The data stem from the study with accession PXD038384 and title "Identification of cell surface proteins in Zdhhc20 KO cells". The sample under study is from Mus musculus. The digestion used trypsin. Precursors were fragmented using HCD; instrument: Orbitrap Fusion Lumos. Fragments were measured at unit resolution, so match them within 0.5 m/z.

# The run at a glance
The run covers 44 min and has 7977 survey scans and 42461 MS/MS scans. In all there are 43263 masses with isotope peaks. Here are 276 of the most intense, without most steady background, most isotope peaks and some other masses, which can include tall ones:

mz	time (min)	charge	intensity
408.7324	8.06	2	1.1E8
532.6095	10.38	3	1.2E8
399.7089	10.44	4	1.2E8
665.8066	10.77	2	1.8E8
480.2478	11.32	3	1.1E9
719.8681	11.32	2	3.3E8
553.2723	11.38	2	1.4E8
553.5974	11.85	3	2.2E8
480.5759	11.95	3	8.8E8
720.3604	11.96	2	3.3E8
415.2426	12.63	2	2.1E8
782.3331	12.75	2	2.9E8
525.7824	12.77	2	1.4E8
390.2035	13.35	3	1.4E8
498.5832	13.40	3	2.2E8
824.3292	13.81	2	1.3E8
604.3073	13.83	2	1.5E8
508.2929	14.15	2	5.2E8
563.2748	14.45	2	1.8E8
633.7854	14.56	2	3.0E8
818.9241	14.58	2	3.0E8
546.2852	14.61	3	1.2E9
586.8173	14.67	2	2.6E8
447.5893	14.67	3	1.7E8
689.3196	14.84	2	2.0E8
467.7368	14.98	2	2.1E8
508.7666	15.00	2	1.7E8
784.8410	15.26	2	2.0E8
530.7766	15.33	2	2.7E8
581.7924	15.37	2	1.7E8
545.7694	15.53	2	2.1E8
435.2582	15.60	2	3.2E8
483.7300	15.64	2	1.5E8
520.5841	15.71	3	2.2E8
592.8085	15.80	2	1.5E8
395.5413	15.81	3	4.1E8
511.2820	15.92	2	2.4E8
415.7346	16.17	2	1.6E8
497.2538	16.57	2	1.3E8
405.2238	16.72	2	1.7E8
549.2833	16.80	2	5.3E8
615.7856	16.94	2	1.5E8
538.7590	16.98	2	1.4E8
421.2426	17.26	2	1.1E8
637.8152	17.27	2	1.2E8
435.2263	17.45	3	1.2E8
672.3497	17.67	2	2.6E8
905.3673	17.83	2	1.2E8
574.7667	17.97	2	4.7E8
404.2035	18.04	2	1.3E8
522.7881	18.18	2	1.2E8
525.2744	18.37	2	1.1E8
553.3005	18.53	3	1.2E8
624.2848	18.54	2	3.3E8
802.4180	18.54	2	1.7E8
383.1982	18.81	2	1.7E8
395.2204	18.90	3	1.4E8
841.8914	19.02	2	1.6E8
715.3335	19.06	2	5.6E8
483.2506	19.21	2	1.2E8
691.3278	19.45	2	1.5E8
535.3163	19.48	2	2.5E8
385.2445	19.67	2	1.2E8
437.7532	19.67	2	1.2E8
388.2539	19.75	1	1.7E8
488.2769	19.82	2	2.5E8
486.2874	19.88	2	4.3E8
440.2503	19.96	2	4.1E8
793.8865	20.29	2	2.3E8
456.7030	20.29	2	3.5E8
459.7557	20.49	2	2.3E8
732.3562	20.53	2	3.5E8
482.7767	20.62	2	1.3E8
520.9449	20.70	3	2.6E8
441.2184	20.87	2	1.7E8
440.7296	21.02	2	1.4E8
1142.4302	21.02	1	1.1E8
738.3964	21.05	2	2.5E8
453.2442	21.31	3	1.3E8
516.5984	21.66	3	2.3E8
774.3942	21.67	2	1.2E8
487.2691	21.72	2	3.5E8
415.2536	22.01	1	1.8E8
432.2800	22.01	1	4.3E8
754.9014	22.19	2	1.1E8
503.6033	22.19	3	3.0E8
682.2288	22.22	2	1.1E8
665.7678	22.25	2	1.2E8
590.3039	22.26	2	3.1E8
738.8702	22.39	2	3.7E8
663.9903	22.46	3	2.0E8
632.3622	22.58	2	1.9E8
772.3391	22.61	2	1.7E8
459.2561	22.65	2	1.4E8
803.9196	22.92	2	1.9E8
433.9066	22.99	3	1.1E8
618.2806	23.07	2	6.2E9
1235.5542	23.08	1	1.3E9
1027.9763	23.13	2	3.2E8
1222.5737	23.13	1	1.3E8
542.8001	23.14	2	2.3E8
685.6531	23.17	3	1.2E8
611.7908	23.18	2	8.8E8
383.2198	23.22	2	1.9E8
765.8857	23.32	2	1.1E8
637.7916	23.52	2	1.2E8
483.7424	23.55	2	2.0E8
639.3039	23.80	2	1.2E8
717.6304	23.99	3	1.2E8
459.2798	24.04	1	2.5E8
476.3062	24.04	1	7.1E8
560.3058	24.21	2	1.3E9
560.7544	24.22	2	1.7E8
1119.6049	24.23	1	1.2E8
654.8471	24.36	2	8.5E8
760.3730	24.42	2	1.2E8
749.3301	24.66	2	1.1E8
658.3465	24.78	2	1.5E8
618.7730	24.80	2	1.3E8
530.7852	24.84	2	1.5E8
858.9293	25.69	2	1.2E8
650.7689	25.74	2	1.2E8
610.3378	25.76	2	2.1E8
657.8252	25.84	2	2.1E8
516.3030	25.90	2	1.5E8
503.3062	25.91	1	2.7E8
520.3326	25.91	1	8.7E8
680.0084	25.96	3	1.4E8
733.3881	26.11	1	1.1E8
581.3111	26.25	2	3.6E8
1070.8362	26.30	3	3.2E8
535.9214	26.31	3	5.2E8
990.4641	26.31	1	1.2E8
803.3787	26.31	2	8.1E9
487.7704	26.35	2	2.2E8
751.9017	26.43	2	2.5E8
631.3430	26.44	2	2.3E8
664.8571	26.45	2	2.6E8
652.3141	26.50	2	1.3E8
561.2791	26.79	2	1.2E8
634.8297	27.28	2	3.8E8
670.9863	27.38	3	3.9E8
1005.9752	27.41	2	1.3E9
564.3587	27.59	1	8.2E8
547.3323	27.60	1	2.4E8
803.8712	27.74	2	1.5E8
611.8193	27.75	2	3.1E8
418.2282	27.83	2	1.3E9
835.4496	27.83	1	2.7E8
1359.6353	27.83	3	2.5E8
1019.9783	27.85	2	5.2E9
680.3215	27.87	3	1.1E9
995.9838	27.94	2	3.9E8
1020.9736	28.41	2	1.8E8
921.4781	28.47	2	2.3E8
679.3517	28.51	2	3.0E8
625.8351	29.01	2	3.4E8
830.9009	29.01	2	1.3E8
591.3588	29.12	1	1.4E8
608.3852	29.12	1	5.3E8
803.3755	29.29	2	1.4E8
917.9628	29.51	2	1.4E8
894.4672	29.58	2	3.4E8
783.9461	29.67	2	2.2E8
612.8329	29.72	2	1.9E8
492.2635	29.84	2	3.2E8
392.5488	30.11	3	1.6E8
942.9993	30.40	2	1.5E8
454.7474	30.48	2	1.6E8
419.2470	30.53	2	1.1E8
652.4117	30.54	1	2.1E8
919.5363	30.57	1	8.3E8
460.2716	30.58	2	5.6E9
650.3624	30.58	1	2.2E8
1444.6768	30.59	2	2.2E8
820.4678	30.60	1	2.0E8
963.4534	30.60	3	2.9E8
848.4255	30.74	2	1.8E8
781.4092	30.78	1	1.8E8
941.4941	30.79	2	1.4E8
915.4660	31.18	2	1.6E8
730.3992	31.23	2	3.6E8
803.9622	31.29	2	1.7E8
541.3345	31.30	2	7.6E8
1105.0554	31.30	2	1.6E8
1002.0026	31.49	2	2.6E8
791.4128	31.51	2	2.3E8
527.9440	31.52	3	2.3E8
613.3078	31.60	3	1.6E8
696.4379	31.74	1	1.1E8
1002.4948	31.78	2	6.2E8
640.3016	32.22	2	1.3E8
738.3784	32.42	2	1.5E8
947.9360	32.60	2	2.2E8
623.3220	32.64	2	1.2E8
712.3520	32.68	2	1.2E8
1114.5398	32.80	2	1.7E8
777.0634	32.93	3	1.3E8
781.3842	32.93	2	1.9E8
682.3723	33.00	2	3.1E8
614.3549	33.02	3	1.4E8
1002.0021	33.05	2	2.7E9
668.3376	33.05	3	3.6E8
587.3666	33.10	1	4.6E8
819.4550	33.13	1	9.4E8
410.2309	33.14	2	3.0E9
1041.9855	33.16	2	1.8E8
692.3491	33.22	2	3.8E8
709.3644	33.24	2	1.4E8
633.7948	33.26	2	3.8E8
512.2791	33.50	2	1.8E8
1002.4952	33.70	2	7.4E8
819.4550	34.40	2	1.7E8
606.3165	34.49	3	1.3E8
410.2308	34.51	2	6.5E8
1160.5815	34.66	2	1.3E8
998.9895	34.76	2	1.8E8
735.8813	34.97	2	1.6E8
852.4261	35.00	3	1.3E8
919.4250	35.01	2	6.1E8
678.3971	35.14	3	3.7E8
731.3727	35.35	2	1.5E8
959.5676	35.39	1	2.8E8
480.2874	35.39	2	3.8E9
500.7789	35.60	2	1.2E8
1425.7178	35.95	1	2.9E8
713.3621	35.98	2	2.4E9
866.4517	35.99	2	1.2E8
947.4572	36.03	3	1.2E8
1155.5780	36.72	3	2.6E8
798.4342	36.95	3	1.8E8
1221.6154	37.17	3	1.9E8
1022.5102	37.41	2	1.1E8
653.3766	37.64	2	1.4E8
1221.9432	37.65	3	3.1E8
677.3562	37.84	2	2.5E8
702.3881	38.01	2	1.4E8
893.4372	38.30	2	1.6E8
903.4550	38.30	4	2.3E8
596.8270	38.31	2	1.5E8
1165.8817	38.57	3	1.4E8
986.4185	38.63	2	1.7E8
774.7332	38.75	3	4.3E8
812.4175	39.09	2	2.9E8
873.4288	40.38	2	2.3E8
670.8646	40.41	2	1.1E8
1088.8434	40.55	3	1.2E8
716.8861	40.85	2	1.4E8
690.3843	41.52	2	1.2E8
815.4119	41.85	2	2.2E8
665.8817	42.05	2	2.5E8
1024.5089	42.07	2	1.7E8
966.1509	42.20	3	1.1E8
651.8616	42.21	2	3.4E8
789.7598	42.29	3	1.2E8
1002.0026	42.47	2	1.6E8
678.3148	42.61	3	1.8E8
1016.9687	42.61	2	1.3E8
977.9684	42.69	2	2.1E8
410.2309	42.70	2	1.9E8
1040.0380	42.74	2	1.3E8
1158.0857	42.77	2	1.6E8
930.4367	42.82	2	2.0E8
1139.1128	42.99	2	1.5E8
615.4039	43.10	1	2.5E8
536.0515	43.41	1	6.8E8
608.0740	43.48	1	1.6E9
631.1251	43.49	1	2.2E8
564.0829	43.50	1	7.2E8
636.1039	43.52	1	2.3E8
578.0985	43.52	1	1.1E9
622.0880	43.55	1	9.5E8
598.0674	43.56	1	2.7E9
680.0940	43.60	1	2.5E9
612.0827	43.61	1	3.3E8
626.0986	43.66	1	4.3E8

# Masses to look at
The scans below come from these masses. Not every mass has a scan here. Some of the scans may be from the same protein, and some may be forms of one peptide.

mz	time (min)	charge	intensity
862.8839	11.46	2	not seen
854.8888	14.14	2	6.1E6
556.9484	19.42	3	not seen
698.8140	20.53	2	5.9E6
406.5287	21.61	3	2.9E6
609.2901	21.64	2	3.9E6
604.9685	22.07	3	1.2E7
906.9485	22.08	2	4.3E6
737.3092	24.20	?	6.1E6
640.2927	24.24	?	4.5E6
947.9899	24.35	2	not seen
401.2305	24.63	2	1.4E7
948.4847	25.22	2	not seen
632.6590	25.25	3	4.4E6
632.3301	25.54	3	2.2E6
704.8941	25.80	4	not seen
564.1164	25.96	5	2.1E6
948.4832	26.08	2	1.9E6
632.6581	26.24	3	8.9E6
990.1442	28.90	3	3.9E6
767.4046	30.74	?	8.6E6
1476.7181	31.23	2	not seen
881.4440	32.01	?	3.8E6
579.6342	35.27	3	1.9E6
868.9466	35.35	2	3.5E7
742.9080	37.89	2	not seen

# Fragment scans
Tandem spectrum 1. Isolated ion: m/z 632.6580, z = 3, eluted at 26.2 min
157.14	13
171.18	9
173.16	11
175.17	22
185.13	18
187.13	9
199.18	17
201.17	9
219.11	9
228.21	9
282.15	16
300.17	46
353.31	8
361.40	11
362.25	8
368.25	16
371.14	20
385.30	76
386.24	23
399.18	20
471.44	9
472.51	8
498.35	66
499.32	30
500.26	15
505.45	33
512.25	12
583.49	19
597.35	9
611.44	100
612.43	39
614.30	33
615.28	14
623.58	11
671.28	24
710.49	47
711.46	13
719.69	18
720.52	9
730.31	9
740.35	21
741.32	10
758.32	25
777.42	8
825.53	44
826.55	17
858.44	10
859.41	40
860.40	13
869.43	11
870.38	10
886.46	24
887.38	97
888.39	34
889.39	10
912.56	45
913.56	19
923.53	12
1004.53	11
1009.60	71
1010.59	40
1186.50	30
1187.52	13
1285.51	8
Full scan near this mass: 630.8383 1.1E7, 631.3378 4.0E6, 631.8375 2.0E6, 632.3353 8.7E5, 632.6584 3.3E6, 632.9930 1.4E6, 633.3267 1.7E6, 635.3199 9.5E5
First choice: RGGNNN[Deamidated]GSEPSDVIIPLR [weak, 55%]; or RGGN[Deamidated]NNGSEPSDVIIPLR [very weak, 25%]; or RGGNN[Deamidated]NGSEPSDVIIPLR [very weak, 15%]
Assigned peaks for the leading candidate:
175.17	y1
385.30	y3
498.35	y4
611.44	y5
710.49	y6
825.53	y7
912.56	y8
1009.60	y9
505.45	y9(2+)
614.30	b6
671.28	b7
758.32	b8
887.38	b9
1186.50	b12
1285.51	b13
157.14	y1-18
597.35	b6-17
740.35	b8-18
730.31	a8
368.25	y3-17 or b4-17
386.24	y3+i
612.43	y5+i
615.28	b6+i
711.46	y6+i
826.55	y7+i
888.39	b9+i
913.56	y8+i
1010.59	y9+i
1187.52	b12+i

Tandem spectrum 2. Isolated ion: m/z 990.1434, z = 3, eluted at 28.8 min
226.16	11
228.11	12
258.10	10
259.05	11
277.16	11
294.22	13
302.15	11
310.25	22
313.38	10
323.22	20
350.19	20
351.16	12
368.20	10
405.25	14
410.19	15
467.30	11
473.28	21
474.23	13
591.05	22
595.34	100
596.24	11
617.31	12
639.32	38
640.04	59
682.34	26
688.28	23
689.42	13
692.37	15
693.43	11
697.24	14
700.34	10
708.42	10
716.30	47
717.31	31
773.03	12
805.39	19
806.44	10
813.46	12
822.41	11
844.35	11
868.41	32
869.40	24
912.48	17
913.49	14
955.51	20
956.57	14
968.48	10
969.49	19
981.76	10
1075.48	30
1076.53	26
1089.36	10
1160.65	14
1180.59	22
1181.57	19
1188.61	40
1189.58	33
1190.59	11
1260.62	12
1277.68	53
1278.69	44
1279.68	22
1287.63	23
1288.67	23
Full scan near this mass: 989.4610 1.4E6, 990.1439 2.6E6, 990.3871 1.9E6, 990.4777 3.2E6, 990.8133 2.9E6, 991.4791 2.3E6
First choice: VSGDYGHPVYIVQEM[Oxidation]PPQSPANIYYK [very strong, 99%]
Assigned peaks:
310.25	y2
473.28	y3
700.34	y5
868.41	y7
955.51	y8
1180.59	y10
591.05	y10(2+)
1277.68	y11
639.32	y11(2+)
716.30	b7
813.46	b8
912.48	b9
1075.48	b10
1188.61	b11
1287.63	b12
708.42	b13(2+)
773.03	b14(2+)
682.34	y5-18
1260.62	y11-17
226.16	b3-18
688.28	a7
956.57	y8+i
1181.57	y10+i
1189.58	b11+i
1278.69	y11+i
1288.67	b12+i

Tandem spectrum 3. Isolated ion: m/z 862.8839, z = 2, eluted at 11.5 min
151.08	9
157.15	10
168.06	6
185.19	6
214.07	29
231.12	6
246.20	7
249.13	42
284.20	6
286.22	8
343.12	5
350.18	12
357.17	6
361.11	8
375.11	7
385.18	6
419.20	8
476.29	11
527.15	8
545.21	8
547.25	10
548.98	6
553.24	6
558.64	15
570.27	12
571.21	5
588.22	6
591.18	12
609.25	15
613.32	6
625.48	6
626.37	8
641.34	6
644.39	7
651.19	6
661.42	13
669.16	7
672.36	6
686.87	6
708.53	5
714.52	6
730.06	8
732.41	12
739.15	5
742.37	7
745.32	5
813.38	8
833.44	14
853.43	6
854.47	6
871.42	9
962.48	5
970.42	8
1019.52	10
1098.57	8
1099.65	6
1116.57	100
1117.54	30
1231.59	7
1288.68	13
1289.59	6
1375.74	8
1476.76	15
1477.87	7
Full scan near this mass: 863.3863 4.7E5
First choice: TM[Oxidation]TSGDPGETANATEVK [very strong, 99%]
Assigned peaks:
246.20	y2
375.11	y3
476.29	y4
547.25	y5
661.42	y6
732.41	y7
833.44	y8
962.48	y9
1019.52	y10
1116.57	y11
1288.68	y13
1375.74	y14
1476.76	y15
249.13	b2
350.18	b3
609.25	b6
357.17	y3-18
644.39	y6-17
714.52	y7-18
1098.57	y11-18
231.12	b2-18
419.20	b4-18
591.18	b6-18
745.32	b8-18
1117.54	y11+i
1289.59	y13+i
1477.87	y15+i

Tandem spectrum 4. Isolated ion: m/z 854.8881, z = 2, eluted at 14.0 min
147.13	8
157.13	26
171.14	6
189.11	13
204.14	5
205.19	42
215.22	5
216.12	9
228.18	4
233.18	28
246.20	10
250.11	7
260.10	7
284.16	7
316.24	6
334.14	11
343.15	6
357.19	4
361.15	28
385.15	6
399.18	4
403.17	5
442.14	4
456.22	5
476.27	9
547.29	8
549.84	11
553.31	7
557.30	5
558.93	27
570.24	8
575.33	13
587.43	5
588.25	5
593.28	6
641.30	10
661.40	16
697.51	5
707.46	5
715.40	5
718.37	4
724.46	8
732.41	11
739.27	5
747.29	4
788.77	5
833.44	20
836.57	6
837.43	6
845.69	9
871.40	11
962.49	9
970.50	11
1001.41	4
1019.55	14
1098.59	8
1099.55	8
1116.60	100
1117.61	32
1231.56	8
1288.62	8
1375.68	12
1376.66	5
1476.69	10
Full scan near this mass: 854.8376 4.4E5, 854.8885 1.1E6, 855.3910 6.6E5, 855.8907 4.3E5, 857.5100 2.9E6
Against scan 3, this peptide measures about 15.99 Da lighter. Recurring here: that scan's y7, y8, y9, y10, y11, y13, y14 and y15. Moved by the same mass: that scan's b2 to 233.18, b3 to 334.14, b6 to 593.28.
First choice: TMTSGDPGETANATEVK [very strong, 99%]
Assigned peaks:
147.13	y1
246.20	y2
476.27	y4
547.29	y5
661.40	y6
732.41	y7
833.44	y8
962.49	y9
1019.55	y10
1116.60	y11
558.93	y11(2+)
1231.56	y12
1288.62	y13
1375.68	y14
1476.69	y15
233.18	b2
334.14	b3
593.28	b6
747.29	b8
228.18	y2-18
357.19	y3-18
715.40	y7-17
1001.41	y10-18
1098.59	y11-18
549.84	y11-18(2+)
215.22	b2-18
216.12	b2-17
316.24	b3-18
403.17	b4-18
575.33	b6-18
205.19	a2
845.69	parent-18(2+)
1117.61	y11+i
1376.66	y14+i

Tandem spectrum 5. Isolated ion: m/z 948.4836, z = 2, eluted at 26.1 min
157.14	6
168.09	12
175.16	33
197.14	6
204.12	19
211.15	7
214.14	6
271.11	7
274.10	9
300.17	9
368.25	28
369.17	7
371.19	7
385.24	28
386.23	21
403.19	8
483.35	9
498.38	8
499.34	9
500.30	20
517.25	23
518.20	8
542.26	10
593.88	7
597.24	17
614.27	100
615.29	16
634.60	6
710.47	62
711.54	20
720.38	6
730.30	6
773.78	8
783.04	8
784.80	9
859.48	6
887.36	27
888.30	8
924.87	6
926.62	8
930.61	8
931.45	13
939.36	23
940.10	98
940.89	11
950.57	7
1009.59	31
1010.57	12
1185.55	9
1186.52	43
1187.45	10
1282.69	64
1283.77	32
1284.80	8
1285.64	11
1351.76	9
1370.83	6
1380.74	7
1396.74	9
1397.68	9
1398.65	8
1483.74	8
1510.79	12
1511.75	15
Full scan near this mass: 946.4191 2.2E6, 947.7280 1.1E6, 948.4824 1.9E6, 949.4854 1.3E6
First choice: RGGN[Deamidated]NNGSEPSDVIIPLR [moderate, 80%]; or RGGNNN[Deamidated]GSEPSDVIIPLR [very weak, 15%]
Assigned peaks for the leading candidate:
175.16	y1
385.24	y3
498.38	y4
710.47	y6
1009.59	y9
1282.69	y12
1396.74	y13
1510.79	y14
214.14	b2
386.23	b4
500.30	b5
614.27	b6
887.36	b9
1186.52	b12
593.88	b12(2+)
1285.64	b13
1398.65	b14
1511.75	b15
157.14	y1-18
197.14	b2-17
483.35	b5-17
597.24	b6-17
1380.74	b14-18
730.30	a8
1483.74	a15
368.25	y3-17 or b4-18
939.36	parent-18(2+)
615.29	b6+i
711.54	y6+i
888.30	b9+i
1010.57	y9+i
1187.45	b12+i
1283.77	y12+i
1397.68	y13+i

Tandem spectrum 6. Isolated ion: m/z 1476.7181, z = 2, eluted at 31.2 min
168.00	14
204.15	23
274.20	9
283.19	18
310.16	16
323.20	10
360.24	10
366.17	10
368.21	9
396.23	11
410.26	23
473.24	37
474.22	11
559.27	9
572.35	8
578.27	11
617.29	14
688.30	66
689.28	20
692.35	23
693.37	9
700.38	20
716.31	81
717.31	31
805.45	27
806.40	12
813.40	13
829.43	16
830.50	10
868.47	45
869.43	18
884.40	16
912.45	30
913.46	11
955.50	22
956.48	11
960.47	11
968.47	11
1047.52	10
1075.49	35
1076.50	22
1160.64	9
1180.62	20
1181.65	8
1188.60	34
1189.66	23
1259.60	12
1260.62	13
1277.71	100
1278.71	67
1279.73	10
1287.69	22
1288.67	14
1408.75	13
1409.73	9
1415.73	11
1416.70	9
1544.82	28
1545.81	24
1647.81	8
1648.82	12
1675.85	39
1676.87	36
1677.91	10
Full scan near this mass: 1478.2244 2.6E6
Relative to scan 2, the neutral mass is about 15.99 Da lighter. Recurring here: that scan's b12, y2, y3, y5, y7, y8, y10 and y11.
First choice: VSGDYGHPVYIVQEMPPQSPANIYYK [very strong, 99%]
Assigned peaks:
310.16	y2
473.24	y3
700.38	y5
868.47	y7
955.50	y8
1180.62	y10
1277.71	y11
1408.75	y12
716.31	b7
813.40	b8
912.45	b9
1075.49	b10
1188.60	b11
1287.69	b12
1415.73	b13
1544.82	b14
1675.85	b15
1260.62	y11-17
1648.82	y14-17
688.30	a7
884.40	a9
1047.52	a10
1160.64	a11
1259.60	a12 or y11-18
1647.81	y14-18 or a15
474.22	y3+i
717.31	b7+i
869.43	y7+i
913.46	b9+i
956.48	y8+i
1076.50	b10+i
1181.65	y10+i
1189.66	b11+i
1278.71	y11+i
1288.67	b12+i
1409.73	y12+i
1416.70	b13+i
1545.81	b14+i
1676.87	b15+i

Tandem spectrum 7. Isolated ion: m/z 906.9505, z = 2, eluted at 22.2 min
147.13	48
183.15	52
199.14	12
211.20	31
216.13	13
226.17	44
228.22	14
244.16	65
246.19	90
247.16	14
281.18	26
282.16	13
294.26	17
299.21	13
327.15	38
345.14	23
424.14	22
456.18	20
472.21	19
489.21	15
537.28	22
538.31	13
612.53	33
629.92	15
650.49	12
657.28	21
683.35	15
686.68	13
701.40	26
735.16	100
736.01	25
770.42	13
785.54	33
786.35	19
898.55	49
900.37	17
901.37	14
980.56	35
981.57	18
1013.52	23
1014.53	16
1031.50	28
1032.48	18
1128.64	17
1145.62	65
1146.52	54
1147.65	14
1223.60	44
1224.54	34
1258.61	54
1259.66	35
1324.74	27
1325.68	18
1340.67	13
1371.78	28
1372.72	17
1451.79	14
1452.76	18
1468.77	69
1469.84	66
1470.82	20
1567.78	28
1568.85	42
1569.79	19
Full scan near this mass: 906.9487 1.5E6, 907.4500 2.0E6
First choice: ENTPLLNCARPDQDVK [very strong, 99%]
Assigned peaks:
147.13	y1
246.19	y2
489.21	y4
701.40	y6
1031.50	y9
1145.62	y10
1258.61	y11
629.92	y11(2+)
1371.78	y12
686.68	y12(2+)
1468.77	y13
735.16	y13(2+)
1569.79	y14
785.54	y14(2+)
244.16	b2
345.14	b3
1324.74	b12
1452.76	b13
1567.78	b14
228.22	y2-18
472.21	y4-17
683.35	y6-18
1013.52	y9-18
1128.64	y10-17
1451.79	y13-17
226.17	b2-18
327.15	b3-18
424.14	b4-18
537.28	b5-18
650.49	b6-18
216.13	a2
1032.48	y9+i
1146.52	y10+i
1259.66	y11+i
1325.68	b12+i
1372.72	y12+i
1469.84	y13+i

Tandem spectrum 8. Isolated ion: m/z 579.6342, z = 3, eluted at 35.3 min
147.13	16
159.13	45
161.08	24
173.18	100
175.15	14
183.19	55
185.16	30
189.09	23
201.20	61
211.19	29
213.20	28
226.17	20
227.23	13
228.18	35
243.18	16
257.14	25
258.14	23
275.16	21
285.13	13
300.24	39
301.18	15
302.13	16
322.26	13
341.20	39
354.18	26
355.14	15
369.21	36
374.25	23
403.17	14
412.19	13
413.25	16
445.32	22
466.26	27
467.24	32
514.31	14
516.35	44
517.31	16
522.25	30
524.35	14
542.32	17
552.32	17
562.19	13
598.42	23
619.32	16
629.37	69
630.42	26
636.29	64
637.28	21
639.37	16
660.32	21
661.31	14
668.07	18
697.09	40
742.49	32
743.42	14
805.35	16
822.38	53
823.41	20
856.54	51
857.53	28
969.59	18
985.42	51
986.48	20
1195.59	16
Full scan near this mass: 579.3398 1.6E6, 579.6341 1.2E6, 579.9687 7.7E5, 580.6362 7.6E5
First choice: SIVLEPIYWNSSNSK [very strong, 99%]
Assigned peaks:
147.13	y1
522.25	y5
636.29	y6
822.38	y7
412.19	y7(2+)
985.42	y8
1195.59	y10
598.42	y10(2+)
201.20	b2
300.24	b3
413.25	b4
542.32	b5
639.37	b6
619.32	y6-17
805.35	y7-17
524.35	b5-18
173.18	a2
514.31	a5
159.13	immonium W
637.28	y6+i
823.41	y7+i
986.48	y8+i

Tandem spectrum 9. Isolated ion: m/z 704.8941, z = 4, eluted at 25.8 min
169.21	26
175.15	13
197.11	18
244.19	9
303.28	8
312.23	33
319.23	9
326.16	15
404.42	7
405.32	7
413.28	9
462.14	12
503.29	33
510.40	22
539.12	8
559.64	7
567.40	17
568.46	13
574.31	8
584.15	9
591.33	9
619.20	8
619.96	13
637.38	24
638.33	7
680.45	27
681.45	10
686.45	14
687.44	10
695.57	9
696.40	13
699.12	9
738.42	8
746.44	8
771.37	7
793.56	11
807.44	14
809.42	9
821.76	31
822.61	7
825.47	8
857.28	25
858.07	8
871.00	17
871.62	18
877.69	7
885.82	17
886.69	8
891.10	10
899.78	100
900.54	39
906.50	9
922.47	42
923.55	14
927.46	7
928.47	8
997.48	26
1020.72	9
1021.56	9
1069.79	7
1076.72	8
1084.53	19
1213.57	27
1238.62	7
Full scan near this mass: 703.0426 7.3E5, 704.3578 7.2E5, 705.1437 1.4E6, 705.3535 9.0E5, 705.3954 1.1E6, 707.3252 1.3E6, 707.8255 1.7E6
First choice: TRPIVLPPETRPLNGVGPPSTPLDHR [very strong, 99%]
Assigned peaks:
175.15	y1
312.23	y2
637.38	y5
319.23	y5(2+)
738.42	y6
825.47	y7
413.28	y7(2+)
922.47	y8
510.40	y9(2+)
857.28	y16(2+)
1020.72	y19(2+)
567.40	b5
680.45	b6
871.00	b16(2+)
899.78	b17(2+)
807.44	y7-18
821.76	b15(2+) or y23(3+)
1076.72	y10 or a10
638.33	y5+i
681.45	b6+i
923.55	y8+i

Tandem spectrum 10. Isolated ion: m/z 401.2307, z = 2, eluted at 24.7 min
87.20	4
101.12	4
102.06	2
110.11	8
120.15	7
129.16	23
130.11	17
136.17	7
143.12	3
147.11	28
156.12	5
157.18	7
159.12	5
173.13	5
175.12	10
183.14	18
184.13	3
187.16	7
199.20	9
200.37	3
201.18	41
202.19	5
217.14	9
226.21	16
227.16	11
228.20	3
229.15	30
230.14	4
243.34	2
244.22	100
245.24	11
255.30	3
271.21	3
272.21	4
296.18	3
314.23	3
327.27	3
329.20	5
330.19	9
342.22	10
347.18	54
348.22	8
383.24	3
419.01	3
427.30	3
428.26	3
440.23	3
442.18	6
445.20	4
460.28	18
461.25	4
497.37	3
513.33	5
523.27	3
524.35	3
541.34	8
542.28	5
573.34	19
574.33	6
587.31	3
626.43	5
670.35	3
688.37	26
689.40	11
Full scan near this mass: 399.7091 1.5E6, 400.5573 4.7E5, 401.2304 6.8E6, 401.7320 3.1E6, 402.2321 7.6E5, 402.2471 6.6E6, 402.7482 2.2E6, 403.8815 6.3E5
First choice: LDIICPK [very strong, 99%]
Assigned peaks:
147.11	y1
244.22	y2
347.18	y3
460.28	y4
573.34	y5
688.37	y6
229.15	b2
342.22	b3
129.16	y1-18
226.21	y2-18
329.20	y3-18
330.19	y3-17
670.35	y6-18
201.18	a2
314.23	a3
427.30	a4
461.25	y4+i
574.33	y5+i
689.40	y6+i

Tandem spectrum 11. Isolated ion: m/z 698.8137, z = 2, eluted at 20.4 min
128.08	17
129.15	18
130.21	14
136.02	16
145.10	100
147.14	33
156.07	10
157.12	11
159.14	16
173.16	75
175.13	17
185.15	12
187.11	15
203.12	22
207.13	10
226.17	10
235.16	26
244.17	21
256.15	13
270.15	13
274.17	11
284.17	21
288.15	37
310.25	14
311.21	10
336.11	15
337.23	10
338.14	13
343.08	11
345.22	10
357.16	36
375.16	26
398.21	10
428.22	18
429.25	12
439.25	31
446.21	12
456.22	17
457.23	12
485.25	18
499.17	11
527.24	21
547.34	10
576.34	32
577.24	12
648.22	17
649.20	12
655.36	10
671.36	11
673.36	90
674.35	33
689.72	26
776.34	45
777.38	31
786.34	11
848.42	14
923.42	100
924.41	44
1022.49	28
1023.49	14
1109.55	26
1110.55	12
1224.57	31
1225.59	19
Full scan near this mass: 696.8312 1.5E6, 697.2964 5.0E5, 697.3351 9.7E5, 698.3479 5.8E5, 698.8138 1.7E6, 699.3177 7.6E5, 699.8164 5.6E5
First choice: TADSVFCPHYEK [very strong, 99%]
Assigned peaks:
147.14	y1
439.25	y3
576.34	y4
673.36	y5
776.34	y6
923.42	y7
1022.49	y8
1109.55	y9
1224.57	y10
173.16	b2
288.15	b3
375.16	b4
129.15	y1-18
655.36	y5-18
270.15	b3-18
357.16	b4-18
456.22	b5-18
145.10	a2
446.21	a5
689.72	parent-18(2+)
136.02	immonium Y
577.24	y4+i
674.35	y5+i
924.41	y7+i
1023.49	y8+i
1110.55	y9+i
1225.59	y10+i

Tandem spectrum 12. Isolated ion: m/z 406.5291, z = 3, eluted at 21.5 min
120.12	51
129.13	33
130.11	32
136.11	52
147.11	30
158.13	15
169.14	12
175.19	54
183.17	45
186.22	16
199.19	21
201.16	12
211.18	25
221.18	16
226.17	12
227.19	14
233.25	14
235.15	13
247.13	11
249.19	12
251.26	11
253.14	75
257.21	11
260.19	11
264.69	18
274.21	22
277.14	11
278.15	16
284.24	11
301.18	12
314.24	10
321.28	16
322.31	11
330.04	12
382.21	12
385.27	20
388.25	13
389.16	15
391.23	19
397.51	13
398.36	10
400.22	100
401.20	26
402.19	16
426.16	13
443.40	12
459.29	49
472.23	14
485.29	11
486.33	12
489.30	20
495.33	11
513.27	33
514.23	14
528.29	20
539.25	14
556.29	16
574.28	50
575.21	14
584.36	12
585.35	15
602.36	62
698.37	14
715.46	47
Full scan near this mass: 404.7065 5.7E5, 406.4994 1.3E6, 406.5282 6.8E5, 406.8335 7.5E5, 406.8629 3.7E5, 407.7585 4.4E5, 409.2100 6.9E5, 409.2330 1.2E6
First choice: DHFLMDGQVR [very strong, 98%]
Assigned peaks:
175.19	y1
274.21	y2
459.29	y4
574.28	y5
253.14	b2
400.22	b3
513.27	b4
158.13	y1-17
385.27	y3-17
235.15	b2-18
382.21	b3-18
485.29	a4
257.21	y2-17 or b4(2+)
120.12	immonium F
401.20	b3+i
514.23	b4+i
575.21	y5+i

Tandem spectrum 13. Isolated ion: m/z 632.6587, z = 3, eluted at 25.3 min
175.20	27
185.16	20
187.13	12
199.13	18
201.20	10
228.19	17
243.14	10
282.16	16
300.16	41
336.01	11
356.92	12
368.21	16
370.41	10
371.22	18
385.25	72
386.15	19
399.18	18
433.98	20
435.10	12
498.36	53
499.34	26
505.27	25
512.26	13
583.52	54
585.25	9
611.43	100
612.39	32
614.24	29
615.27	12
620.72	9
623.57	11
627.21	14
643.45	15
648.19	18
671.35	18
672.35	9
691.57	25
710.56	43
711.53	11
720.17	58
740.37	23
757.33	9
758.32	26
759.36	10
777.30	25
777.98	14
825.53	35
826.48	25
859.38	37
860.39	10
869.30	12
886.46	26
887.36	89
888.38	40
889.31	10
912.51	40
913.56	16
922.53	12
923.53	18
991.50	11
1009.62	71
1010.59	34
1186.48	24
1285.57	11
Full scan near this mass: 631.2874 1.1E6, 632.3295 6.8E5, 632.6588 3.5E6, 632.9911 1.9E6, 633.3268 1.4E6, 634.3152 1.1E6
First choice: RGGNNN[Deamidated]GSEPSDVIIPLR [strong, 85%]; or RGGN[Deamidated]NNGSEPSDVIIPLR [very weak, 10%]; or RGGNN[Deamidated]NGSEPSDVIIPLR [very weak, 5%]
Assigned peaks for the leading candidate:
175.20	y1
498.36	y4
611.43	y5
710.56	y6
825.53	y7
912.51	y8
1009.62	y9
505.27	y9(2+)
614.24	b6
671.35	b7
758.32	b8
887.36	b9
1186.48	b12
1285.57	b13
643.45	b13(2+)
740.37	b8-18
243.14	a3
368.21	b4-17 or y3-17
385.25	y3 or b4
612.39	y5+i
615.27	b6+i
672.35	b7+i
711.53	y6+i
759.36	b8+i
888.38	b9+i
913.56	y8+i
1010.59	y9+i

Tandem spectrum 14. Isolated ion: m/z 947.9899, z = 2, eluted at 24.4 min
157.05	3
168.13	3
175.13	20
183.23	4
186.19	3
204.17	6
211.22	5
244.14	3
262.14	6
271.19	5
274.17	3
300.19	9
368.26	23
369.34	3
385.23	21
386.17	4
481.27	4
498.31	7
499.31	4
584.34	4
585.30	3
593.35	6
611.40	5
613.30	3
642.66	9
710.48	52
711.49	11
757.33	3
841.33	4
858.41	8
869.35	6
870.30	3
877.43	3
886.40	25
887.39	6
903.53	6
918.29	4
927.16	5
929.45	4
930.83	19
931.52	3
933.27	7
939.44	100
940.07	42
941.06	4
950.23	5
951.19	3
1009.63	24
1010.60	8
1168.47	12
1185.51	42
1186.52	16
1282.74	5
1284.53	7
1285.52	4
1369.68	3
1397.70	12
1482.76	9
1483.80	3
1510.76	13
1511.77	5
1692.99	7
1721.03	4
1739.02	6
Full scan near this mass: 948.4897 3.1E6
Compared with scan 13, the neutral mass is about 0.99 Da lighter. The peaks in common include that scan's y1, y4, y5, y6 and y9.
First choice: RGGNNNGSEPSDVIIPLR [very strong, 99%]
Assigned peaks:
175.13	y1
498.31	y4
611.40	y5
710.48	y6
1009.63	y9
1282.74	y12
1739.02	y17
613.30	b6
757.33	b8
886.40	b9
1185.51	b12
1284.53	b13
1397.70	b14
157.05	y1-18
481.27	b5-18
869.35	b9-17
1168.47	b12-17
186.19	a2
858.41	a9
1369.68	a14
1482.76	a15
368.26	y3-17 or b4-17
385.23	b4 or y3
1510.76	y14 or b15
939.44	parent-18(2+)
711.49	y6+i
870.30	b9-17+i
887.39	b9+i
1010.60	y9+i
1186.52	b12+i
1285.52	b13+i

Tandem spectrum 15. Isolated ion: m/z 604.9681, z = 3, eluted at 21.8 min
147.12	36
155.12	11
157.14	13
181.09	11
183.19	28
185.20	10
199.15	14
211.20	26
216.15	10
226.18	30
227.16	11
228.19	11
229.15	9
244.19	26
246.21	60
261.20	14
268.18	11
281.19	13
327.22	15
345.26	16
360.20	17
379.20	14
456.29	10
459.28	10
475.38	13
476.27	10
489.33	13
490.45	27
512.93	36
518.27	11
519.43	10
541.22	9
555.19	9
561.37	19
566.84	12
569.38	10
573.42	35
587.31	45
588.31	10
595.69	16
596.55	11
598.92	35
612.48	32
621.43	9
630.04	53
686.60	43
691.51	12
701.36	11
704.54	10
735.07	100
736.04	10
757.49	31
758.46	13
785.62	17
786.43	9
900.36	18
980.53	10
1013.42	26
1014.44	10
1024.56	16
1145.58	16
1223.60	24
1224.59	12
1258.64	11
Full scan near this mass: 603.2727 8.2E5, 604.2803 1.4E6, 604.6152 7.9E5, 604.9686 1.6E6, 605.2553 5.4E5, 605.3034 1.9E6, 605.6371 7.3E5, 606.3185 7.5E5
The same neutral mass as scan 7, at another charge and at about the same time. Recurring here: that scan's y4, y6, y10, y11, y11(2+), y12(2+), y13(2+) and y14(2+).
First choice: ENTPLLNCARPDQDVK [very strong, 99%]
Assigned peaks:
147.12	y1
246.21	y2
489.33	y4
701.36	y6
1145.58	y10
573.42	y10(2+)
1258.64	y11
630.04	y11(2+)
686.60	y12(2+)
735.07	y13(2+)
490.45	y13(3+)
785.62	y14(2+)
244.19	b2
345.26	b3
555.19	b5
587.31	y5-17
226.18	b2-18
327.22	b3-18
216.15	a2
598.92	parent-18(3+)
588.31	y5-17+i

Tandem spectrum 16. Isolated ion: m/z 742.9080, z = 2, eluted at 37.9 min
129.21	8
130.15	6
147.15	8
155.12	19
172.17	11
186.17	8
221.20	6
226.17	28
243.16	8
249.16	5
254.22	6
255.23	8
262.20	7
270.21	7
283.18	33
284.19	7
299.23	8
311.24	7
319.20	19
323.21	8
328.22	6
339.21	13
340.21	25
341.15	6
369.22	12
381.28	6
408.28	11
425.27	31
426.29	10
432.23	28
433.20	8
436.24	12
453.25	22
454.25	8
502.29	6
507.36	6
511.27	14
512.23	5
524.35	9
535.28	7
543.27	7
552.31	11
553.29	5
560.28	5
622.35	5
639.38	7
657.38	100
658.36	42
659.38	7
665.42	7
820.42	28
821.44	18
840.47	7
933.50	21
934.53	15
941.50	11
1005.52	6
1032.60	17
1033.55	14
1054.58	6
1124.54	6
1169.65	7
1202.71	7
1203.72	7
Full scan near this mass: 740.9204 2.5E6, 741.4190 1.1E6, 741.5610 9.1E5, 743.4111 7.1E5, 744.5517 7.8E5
First choice: PGQGLVLYPQIGDK [very strong, 99%]
Assigned peaks:
147.15	y1
262.20	y2
319.20	y3
432.23	y4
560.28	y5
657.38	y6
820.42	y7
933.50	y8
1032.60	y9
1202.71	y11
155.12	b2
283.18	b3
340.21	b4
453.25	b5
552.31	b6
665.42	b7
129.21	y1-18
543.27	y5-17
639.38	y6-18
323.21	b4-17
436.24	b5-17
535.28	b6-17
255.23	a3
425.27	a5
524.35	a6
433.20	y4+i
454.25	b5+i
553.29	b6+i
658.36	y6+i
821.44	y7+i
934.53	y8+i
1033.55	y9+i

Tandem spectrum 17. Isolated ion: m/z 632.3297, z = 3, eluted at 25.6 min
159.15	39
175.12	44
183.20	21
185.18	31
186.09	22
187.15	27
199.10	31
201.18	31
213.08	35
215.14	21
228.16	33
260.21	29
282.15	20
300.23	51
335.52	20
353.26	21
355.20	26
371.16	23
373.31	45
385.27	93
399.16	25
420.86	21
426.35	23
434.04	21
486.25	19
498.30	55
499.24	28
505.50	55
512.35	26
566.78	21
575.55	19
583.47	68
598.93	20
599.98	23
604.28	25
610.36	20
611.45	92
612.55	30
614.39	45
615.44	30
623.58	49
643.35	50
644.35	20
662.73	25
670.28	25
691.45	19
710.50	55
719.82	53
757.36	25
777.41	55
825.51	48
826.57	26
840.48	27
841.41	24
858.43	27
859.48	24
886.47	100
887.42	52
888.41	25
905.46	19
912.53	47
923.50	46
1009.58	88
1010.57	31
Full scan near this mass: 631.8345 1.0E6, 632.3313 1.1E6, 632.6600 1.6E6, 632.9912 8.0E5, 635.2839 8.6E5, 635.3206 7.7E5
The same neutral mass as scan 14, in a different charge state. Shared peaks include scan 14's b8, b9, y1, y4, y5, y6 and y9.
First choice: RGGNNNGSEPSDVIIPLR [very strong, 99%]
Assigned peaks:
175.12	y1
385.27	y3
498.30	y4
611.45	y5
710.50	y6
825.51	y7
912.53	y8
1009.58	y9
505.50	y9(2+)
670.28	b7
757.36	b8
886.47	b9
612.55	y5+i
826.57	y7+i
887.42	b9+i
1010.57	y9+i

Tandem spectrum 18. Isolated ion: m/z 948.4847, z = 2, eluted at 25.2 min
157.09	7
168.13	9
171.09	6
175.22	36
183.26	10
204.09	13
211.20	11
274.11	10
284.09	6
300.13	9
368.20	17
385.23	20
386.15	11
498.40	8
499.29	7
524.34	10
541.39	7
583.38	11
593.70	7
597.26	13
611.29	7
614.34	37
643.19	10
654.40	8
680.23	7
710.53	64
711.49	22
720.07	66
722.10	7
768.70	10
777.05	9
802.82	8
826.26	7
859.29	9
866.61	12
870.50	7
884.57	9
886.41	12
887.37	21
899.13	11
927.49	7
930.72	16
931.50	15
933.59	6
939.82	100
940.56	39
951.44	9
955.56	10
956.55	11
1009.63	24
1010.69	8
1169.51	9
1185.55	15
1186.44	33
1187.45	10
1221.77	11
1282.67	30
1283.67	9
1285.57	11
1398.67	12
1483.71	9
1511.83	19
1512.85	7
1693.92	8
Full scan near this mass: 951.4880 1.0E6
The same neutral mass as scan 13, at another charge and at about the same time. Recurring here: scan 13's b9, b12, b13, y1, y4, y5, y6 and y9.
First choice: RGGNNN[Deamidated]GSEPSDVIIPLR [strong, 95%]
Assigned peaks:
175.22	y1
498.40	y4
611.29	y5
710.53	y6
1009.63	y9
1282.67	y12
1511.83	y14
499.29	b5
614.34	b6
887.37	b9
1186.44	b12
1285.57	b13
1398.67	b14
157.09	y1-18
368.20	b4-17
597.26	b6-17
654.40	b7-17
1169.51	b12-17
1483.71	a15
1693.92	a17
385.23	b4 or y3
939.82	parent-18(2+)
711.49	y6+i
1010.69	y9+i
1187.45	b12+i
1283.67	y12+i
1512.85	y14+i

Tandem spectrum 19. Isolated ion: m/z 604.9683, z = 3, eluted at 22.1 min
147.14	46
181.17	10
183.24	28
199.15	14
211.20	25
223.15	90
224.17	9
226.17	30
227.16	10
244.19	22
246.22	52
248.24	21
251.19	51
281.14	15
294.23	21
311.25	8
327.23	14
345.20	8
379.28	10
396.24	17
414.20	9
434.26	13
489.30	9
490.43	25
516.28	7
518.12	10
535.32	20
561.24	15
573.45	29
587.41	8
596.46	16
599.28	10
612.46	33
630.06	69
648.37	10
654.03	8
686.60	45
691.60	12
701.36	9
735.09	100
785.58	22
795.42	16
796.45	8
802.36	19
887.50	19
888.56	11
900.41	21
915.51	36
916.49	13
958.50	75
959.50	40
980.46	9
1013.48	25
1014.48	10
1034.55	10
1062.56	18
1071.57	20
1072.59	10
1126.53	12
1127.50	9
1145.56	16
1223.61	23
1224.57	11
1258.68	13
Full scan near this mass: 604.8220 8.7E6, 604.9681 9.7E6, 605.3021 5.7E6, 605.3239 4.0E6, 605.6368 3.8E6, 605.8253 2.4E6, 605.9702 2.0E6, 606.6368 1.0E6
Same precursor as scan 15 and at about the same time. Recurring here: that scan's y10, y10(2+), y11, y11(2+), y12(2+), y13(2+), y13(3+) and y14(2+).
First choice: ENTPLLNCARPDQDVK [very strong, 99%]
Assigned peaks:
147.14	y1
246.22	y2
181.17	y3(2+)
489.30	y4
701.36	y6
516.28	y9(2+)
1145.56	y10
573.45	y10(2+)
1258.68	y11
630.06	y11(2+)
686.60	y12(2+)
735.09	y13(2+)
490.43	y13(3+)
785.58	y14(2+)
244.19	b2
345.20	b3
226.17	b2-18
327.23	b3-18
434.26	b8-18(2+)
596.46	b11-18(2+)
654.03	b12-18(2+)
599.28	parent-18(3+)

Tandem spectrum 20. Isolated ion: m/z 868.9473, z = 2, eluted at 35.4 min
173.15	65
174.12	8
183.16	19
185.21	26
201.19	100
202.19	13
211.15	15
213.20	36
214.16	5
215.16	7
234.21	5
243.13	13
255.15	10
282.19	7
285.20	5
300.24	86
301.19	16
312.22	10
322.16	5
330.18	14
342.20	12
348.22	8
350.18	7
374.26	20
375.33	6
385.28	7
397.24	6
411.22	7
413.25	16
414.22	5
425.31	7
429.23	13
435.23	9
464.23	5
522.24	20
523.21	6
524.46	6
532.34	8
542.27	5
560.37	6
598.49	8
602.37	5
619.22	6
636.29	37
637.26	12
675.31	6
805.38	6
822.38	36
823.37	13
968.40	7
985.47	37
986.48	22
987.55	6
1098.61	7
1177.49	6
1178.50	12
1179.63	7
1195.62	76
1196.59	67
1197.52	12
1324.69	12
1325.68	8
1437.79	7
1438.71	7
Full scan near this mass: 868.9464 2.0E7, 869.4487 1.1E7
The same neutral mass as scan 8, at another charge and at about the same time. Recurring here: scan 8's b4, b5, y5, y6, y7, y8, y10 and y10(2+).
First choice: SIVLEPIYWNSSNSK [very strong, 99%]
Assigned peaks:
234.21	y2
348.22	y3
435.23	y4
522.24	y5
636.29	y6
822.38	y7
985.47	y8
1098.61	y9
1195.62	y10
598.49	y10(2+)
1324.69	y11
1437.79	y12
201.19	b2
300.24	b3
413.25	b4
542.27	b5
330.18	y3-18
619.22	y6-17
805.38	y7-17
968.40	y8-17
1177.49	y10-18
1178.50	y10-17
183.16	b2-18
282.19	b3-18
524.46	b5-18
173.15	a2
385.28	a4
414.22	b4+i
523.21	y5+i
637.26	y6+i
823.37	y7+i
986.48	y8+i
1179.63	y10-17+i
1196.59	y10+i
1325.68	y11+i
1438.71	y12+i

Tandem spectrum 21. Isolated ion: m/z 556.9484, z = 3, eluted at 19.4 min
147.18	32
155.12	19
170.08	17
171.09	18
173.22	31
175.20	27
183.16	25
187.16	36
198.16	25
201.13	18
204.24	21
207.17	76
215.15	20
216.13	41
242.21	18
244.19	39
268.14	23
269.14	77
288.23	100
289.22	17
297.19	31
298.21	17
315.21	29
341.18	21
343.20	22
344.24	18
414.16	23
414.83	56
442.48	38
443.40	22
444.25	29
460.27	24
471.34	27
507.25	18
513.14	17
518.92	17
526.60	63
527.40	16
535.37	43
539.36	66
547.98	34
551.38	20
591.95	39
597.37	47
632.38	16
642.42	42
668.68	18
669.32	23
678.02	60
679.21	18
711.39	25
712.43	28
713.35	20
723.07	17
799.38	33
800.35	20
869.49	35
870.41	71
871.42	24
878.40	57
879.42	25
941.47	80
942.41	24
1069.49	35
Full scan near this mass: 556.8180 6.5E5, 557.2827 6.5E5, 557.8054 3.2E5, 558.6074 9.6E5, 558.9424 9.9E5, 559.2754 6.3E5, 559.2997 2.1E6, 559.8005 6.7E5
First choice: GGTVATLQAASDHGDLR [very strong, 99%]
Assigned peaks:
175.20	y1
288.23	y2
460.27	y4
597.37	y5
712.43	y6
799.38	y7
870.41	y8
941.47	y9
471.34	y9(2+)
1069.49	y10
535.37	y10(2+)
591.95	y11(2+)
642.42	y12(2+)
678.02	y13(2+)
216.13	b3
315.21	b4
198.16	b3-18
297.19	b4-18
711.39	b8-17
800.35	y7+i
871.42	y8+i
942.41	y9+i

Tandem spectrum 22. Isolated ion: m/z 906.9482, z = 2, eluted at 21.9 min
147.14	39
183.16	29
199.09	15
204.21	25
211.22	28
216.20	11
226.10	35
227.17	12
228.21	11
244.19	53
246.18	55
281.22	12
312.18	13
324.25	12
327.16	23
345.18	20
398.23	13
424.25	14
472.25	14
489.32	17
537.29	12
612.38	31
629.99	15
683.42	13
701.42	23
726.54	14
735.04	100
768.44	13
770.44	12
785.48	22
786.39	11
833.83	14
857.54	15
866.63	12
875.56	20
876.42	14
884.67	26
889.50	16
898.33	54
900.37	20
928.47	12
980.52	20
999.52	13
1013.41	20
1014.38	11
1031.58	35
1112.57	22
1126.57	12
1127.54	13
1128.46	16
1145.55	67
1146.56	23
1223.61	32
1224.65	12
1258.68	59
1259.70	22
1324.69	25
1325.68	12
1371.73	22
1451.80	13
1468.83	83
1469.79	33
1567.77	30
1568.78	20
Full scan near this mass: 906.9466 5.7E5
The same neutral mass as scan 15, at another charge and at about the same time. The peaks in common include scan 15's y2, y4, y6, y10, y11, y11(2+), y13(2+) and y14(2+).
First choice: ENTPLLNCARPDQDVK [very strong, 99%]
Assigned peaks:
147.14	y1
246.18	y2
489.32	y4
701.42	y6
857.54	y7
928.47	y8
1031.58	y9
1145.55	y10
1258.68	y11
629.99	y11(2+)
1371.73	y12
1468.83	y13
735.04	y13(2+)
785.48	y14(2+)
244.19	b2
345.18	b3
1112.57	b10
1324.69	b12
1567.77	b14
472.25	y4-17
683.42	y6-18
1127.54	y10-18
1451.80	y13-17
226.10	b2-18
327.16	b3-18
424.25	b4-18
537.29	b5-18
216.20	a2
898.33	parent-18(2+)
1146.56	y10+i
1259.70	y11+i
1325.68	b12+i
1469.79	y13+i
1568.78	b14+i

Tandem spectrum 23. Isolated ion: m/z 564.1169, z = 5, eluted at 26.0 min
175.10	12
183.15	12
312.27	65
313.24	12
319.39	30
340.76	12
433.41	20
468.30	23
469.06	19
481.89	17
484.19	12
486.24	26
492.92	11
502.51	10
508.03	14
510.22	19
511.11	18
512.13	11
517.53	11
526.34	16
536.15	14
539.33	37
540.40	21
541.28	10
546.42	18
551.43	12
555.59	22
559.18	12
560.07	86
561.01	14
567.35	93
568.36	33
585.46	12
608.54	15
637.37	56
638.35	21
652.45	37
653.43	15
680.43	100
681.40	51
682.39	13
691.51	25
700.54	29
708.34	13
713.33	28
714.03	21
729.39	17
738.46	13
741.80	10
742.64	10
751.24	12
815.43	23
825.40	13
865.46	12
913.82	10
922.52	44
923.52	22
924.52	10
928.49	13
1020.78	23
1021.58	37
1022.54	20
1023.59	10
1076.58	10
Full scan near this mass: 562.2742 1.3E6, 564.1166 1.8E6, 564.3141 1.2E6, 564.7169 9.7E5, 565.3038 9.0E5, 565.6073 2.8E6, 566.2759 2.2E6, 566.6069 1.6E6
Same neutral mass as scan 9, in a different charge state and at about the same time. Recurring here: that scan's y1, y2, y5, y5(2+), y6, y7, y8 and y19(2+).
First choice: TRPIVLPPETRPLNGVGPPSTPLDHR [very strong, 99%]
Assigned peaks:
175.10	y1
312.27	y2
637.37	y5
319.39	y5(2+)
738.46	y6
825.40	y7
922.52	y8
1076.58	y10
1020.78	y19(2+)
468.30	b4
567.35	b5
680.43	b6
340.76	b6(2+)
502.51	b9(2+)
652.45	a6
568.36	b5+i
638.35	y5+i
681.40	b6+i
923.52	y8+i

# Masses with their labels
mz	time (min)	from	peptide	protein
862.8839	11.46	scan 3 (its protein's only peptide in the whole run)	TM[Oxidation]TSGDPGETANATEVK	Raet1b (rests on one peptide)
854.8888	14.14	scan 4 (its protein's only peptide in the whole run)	TMTSGDPGETANATEVK	Raet1b (rests on one peptide)
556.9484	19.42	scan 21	GGTVATLQAASDHGDLR	Misp
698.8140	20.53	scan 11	TADSVFCPHYEK	Efnb2
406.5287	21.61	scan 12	DHFLMDGQVR	Sema4b
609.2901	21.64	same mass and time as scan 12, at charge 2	DHFLMDGQVR	Sema4b
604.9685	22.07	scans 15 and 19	ENTPLLNCARPDQDVK	Efnb2
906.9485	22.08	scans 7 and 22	ENTPLLNCARPDQDVK	Efnb2
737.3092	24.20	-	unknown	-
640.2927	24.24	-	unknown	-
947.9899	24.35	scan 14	RGGNNNGSEPSDVIIPLR	Efnb2
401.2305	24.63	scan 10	LDIICPK	Efnb2
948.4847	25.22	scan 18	RGGNNN[Deamidated]GSEPSDVIIPLR	Efnb2
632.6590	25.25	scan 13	RGGNNN[Deamidated]GSEPSDVIIPLR (site uncertain)	Efnb2
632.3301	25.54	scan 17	RGGNNNGSEPSDVIIPLR	Efnb2
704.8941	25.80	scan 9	TRPIVLPPETRPLNGVGPPSTPLDHR	Sema4b
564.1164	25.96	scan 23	TRPIVLPPETRPLNGVGPPSTPLDHR	Sema4b
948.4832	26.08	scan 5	RGGN[Deamidated]NNGSEPSDVIIPLR (site uncertain)	Efnb2
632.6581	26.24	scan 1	RGGNNN[Deamidated]GSEPSDVIIPLR (site uncertain)	Efnb2
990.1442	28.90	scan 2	VSGDYGHPVYIVQEM[Oxidation]PPQSPANIYYK	Efnb2 (or a close relative)
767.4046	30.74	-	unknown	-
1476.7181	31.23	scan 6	VSGDYGHPVYIVQEMPPQSPANIYYK	Efnb2 (or a close relative)
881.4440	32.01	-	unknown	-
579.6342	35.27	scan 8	SIVLEPIYWNSSNSK	Efnb2
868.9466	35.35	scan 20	SIVLEPIYWNSSNSK	Efnb2
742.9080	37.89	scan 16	PGQGLVLYPQIGDK	Efnb2

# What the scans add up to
- Scans 1, 2, 5, 6, 7, 8, 10, 11, 13, 14, 15, 16, 17, 18, 19, 20 and 22: 7 peptides of Ephrin-B2 (Efnb2, P52800). These scans cover residues 30-44, 47-67, 97-112 and 280-335 of its 336 residues. 1 of the peptides could also come from a close relative.
- Scans 9, 12 and 23: 2 peptides of Semaphorin-4B (Sema4b, Q62179). These scans cover residues 412-421 and 746-771 of its 823 residues.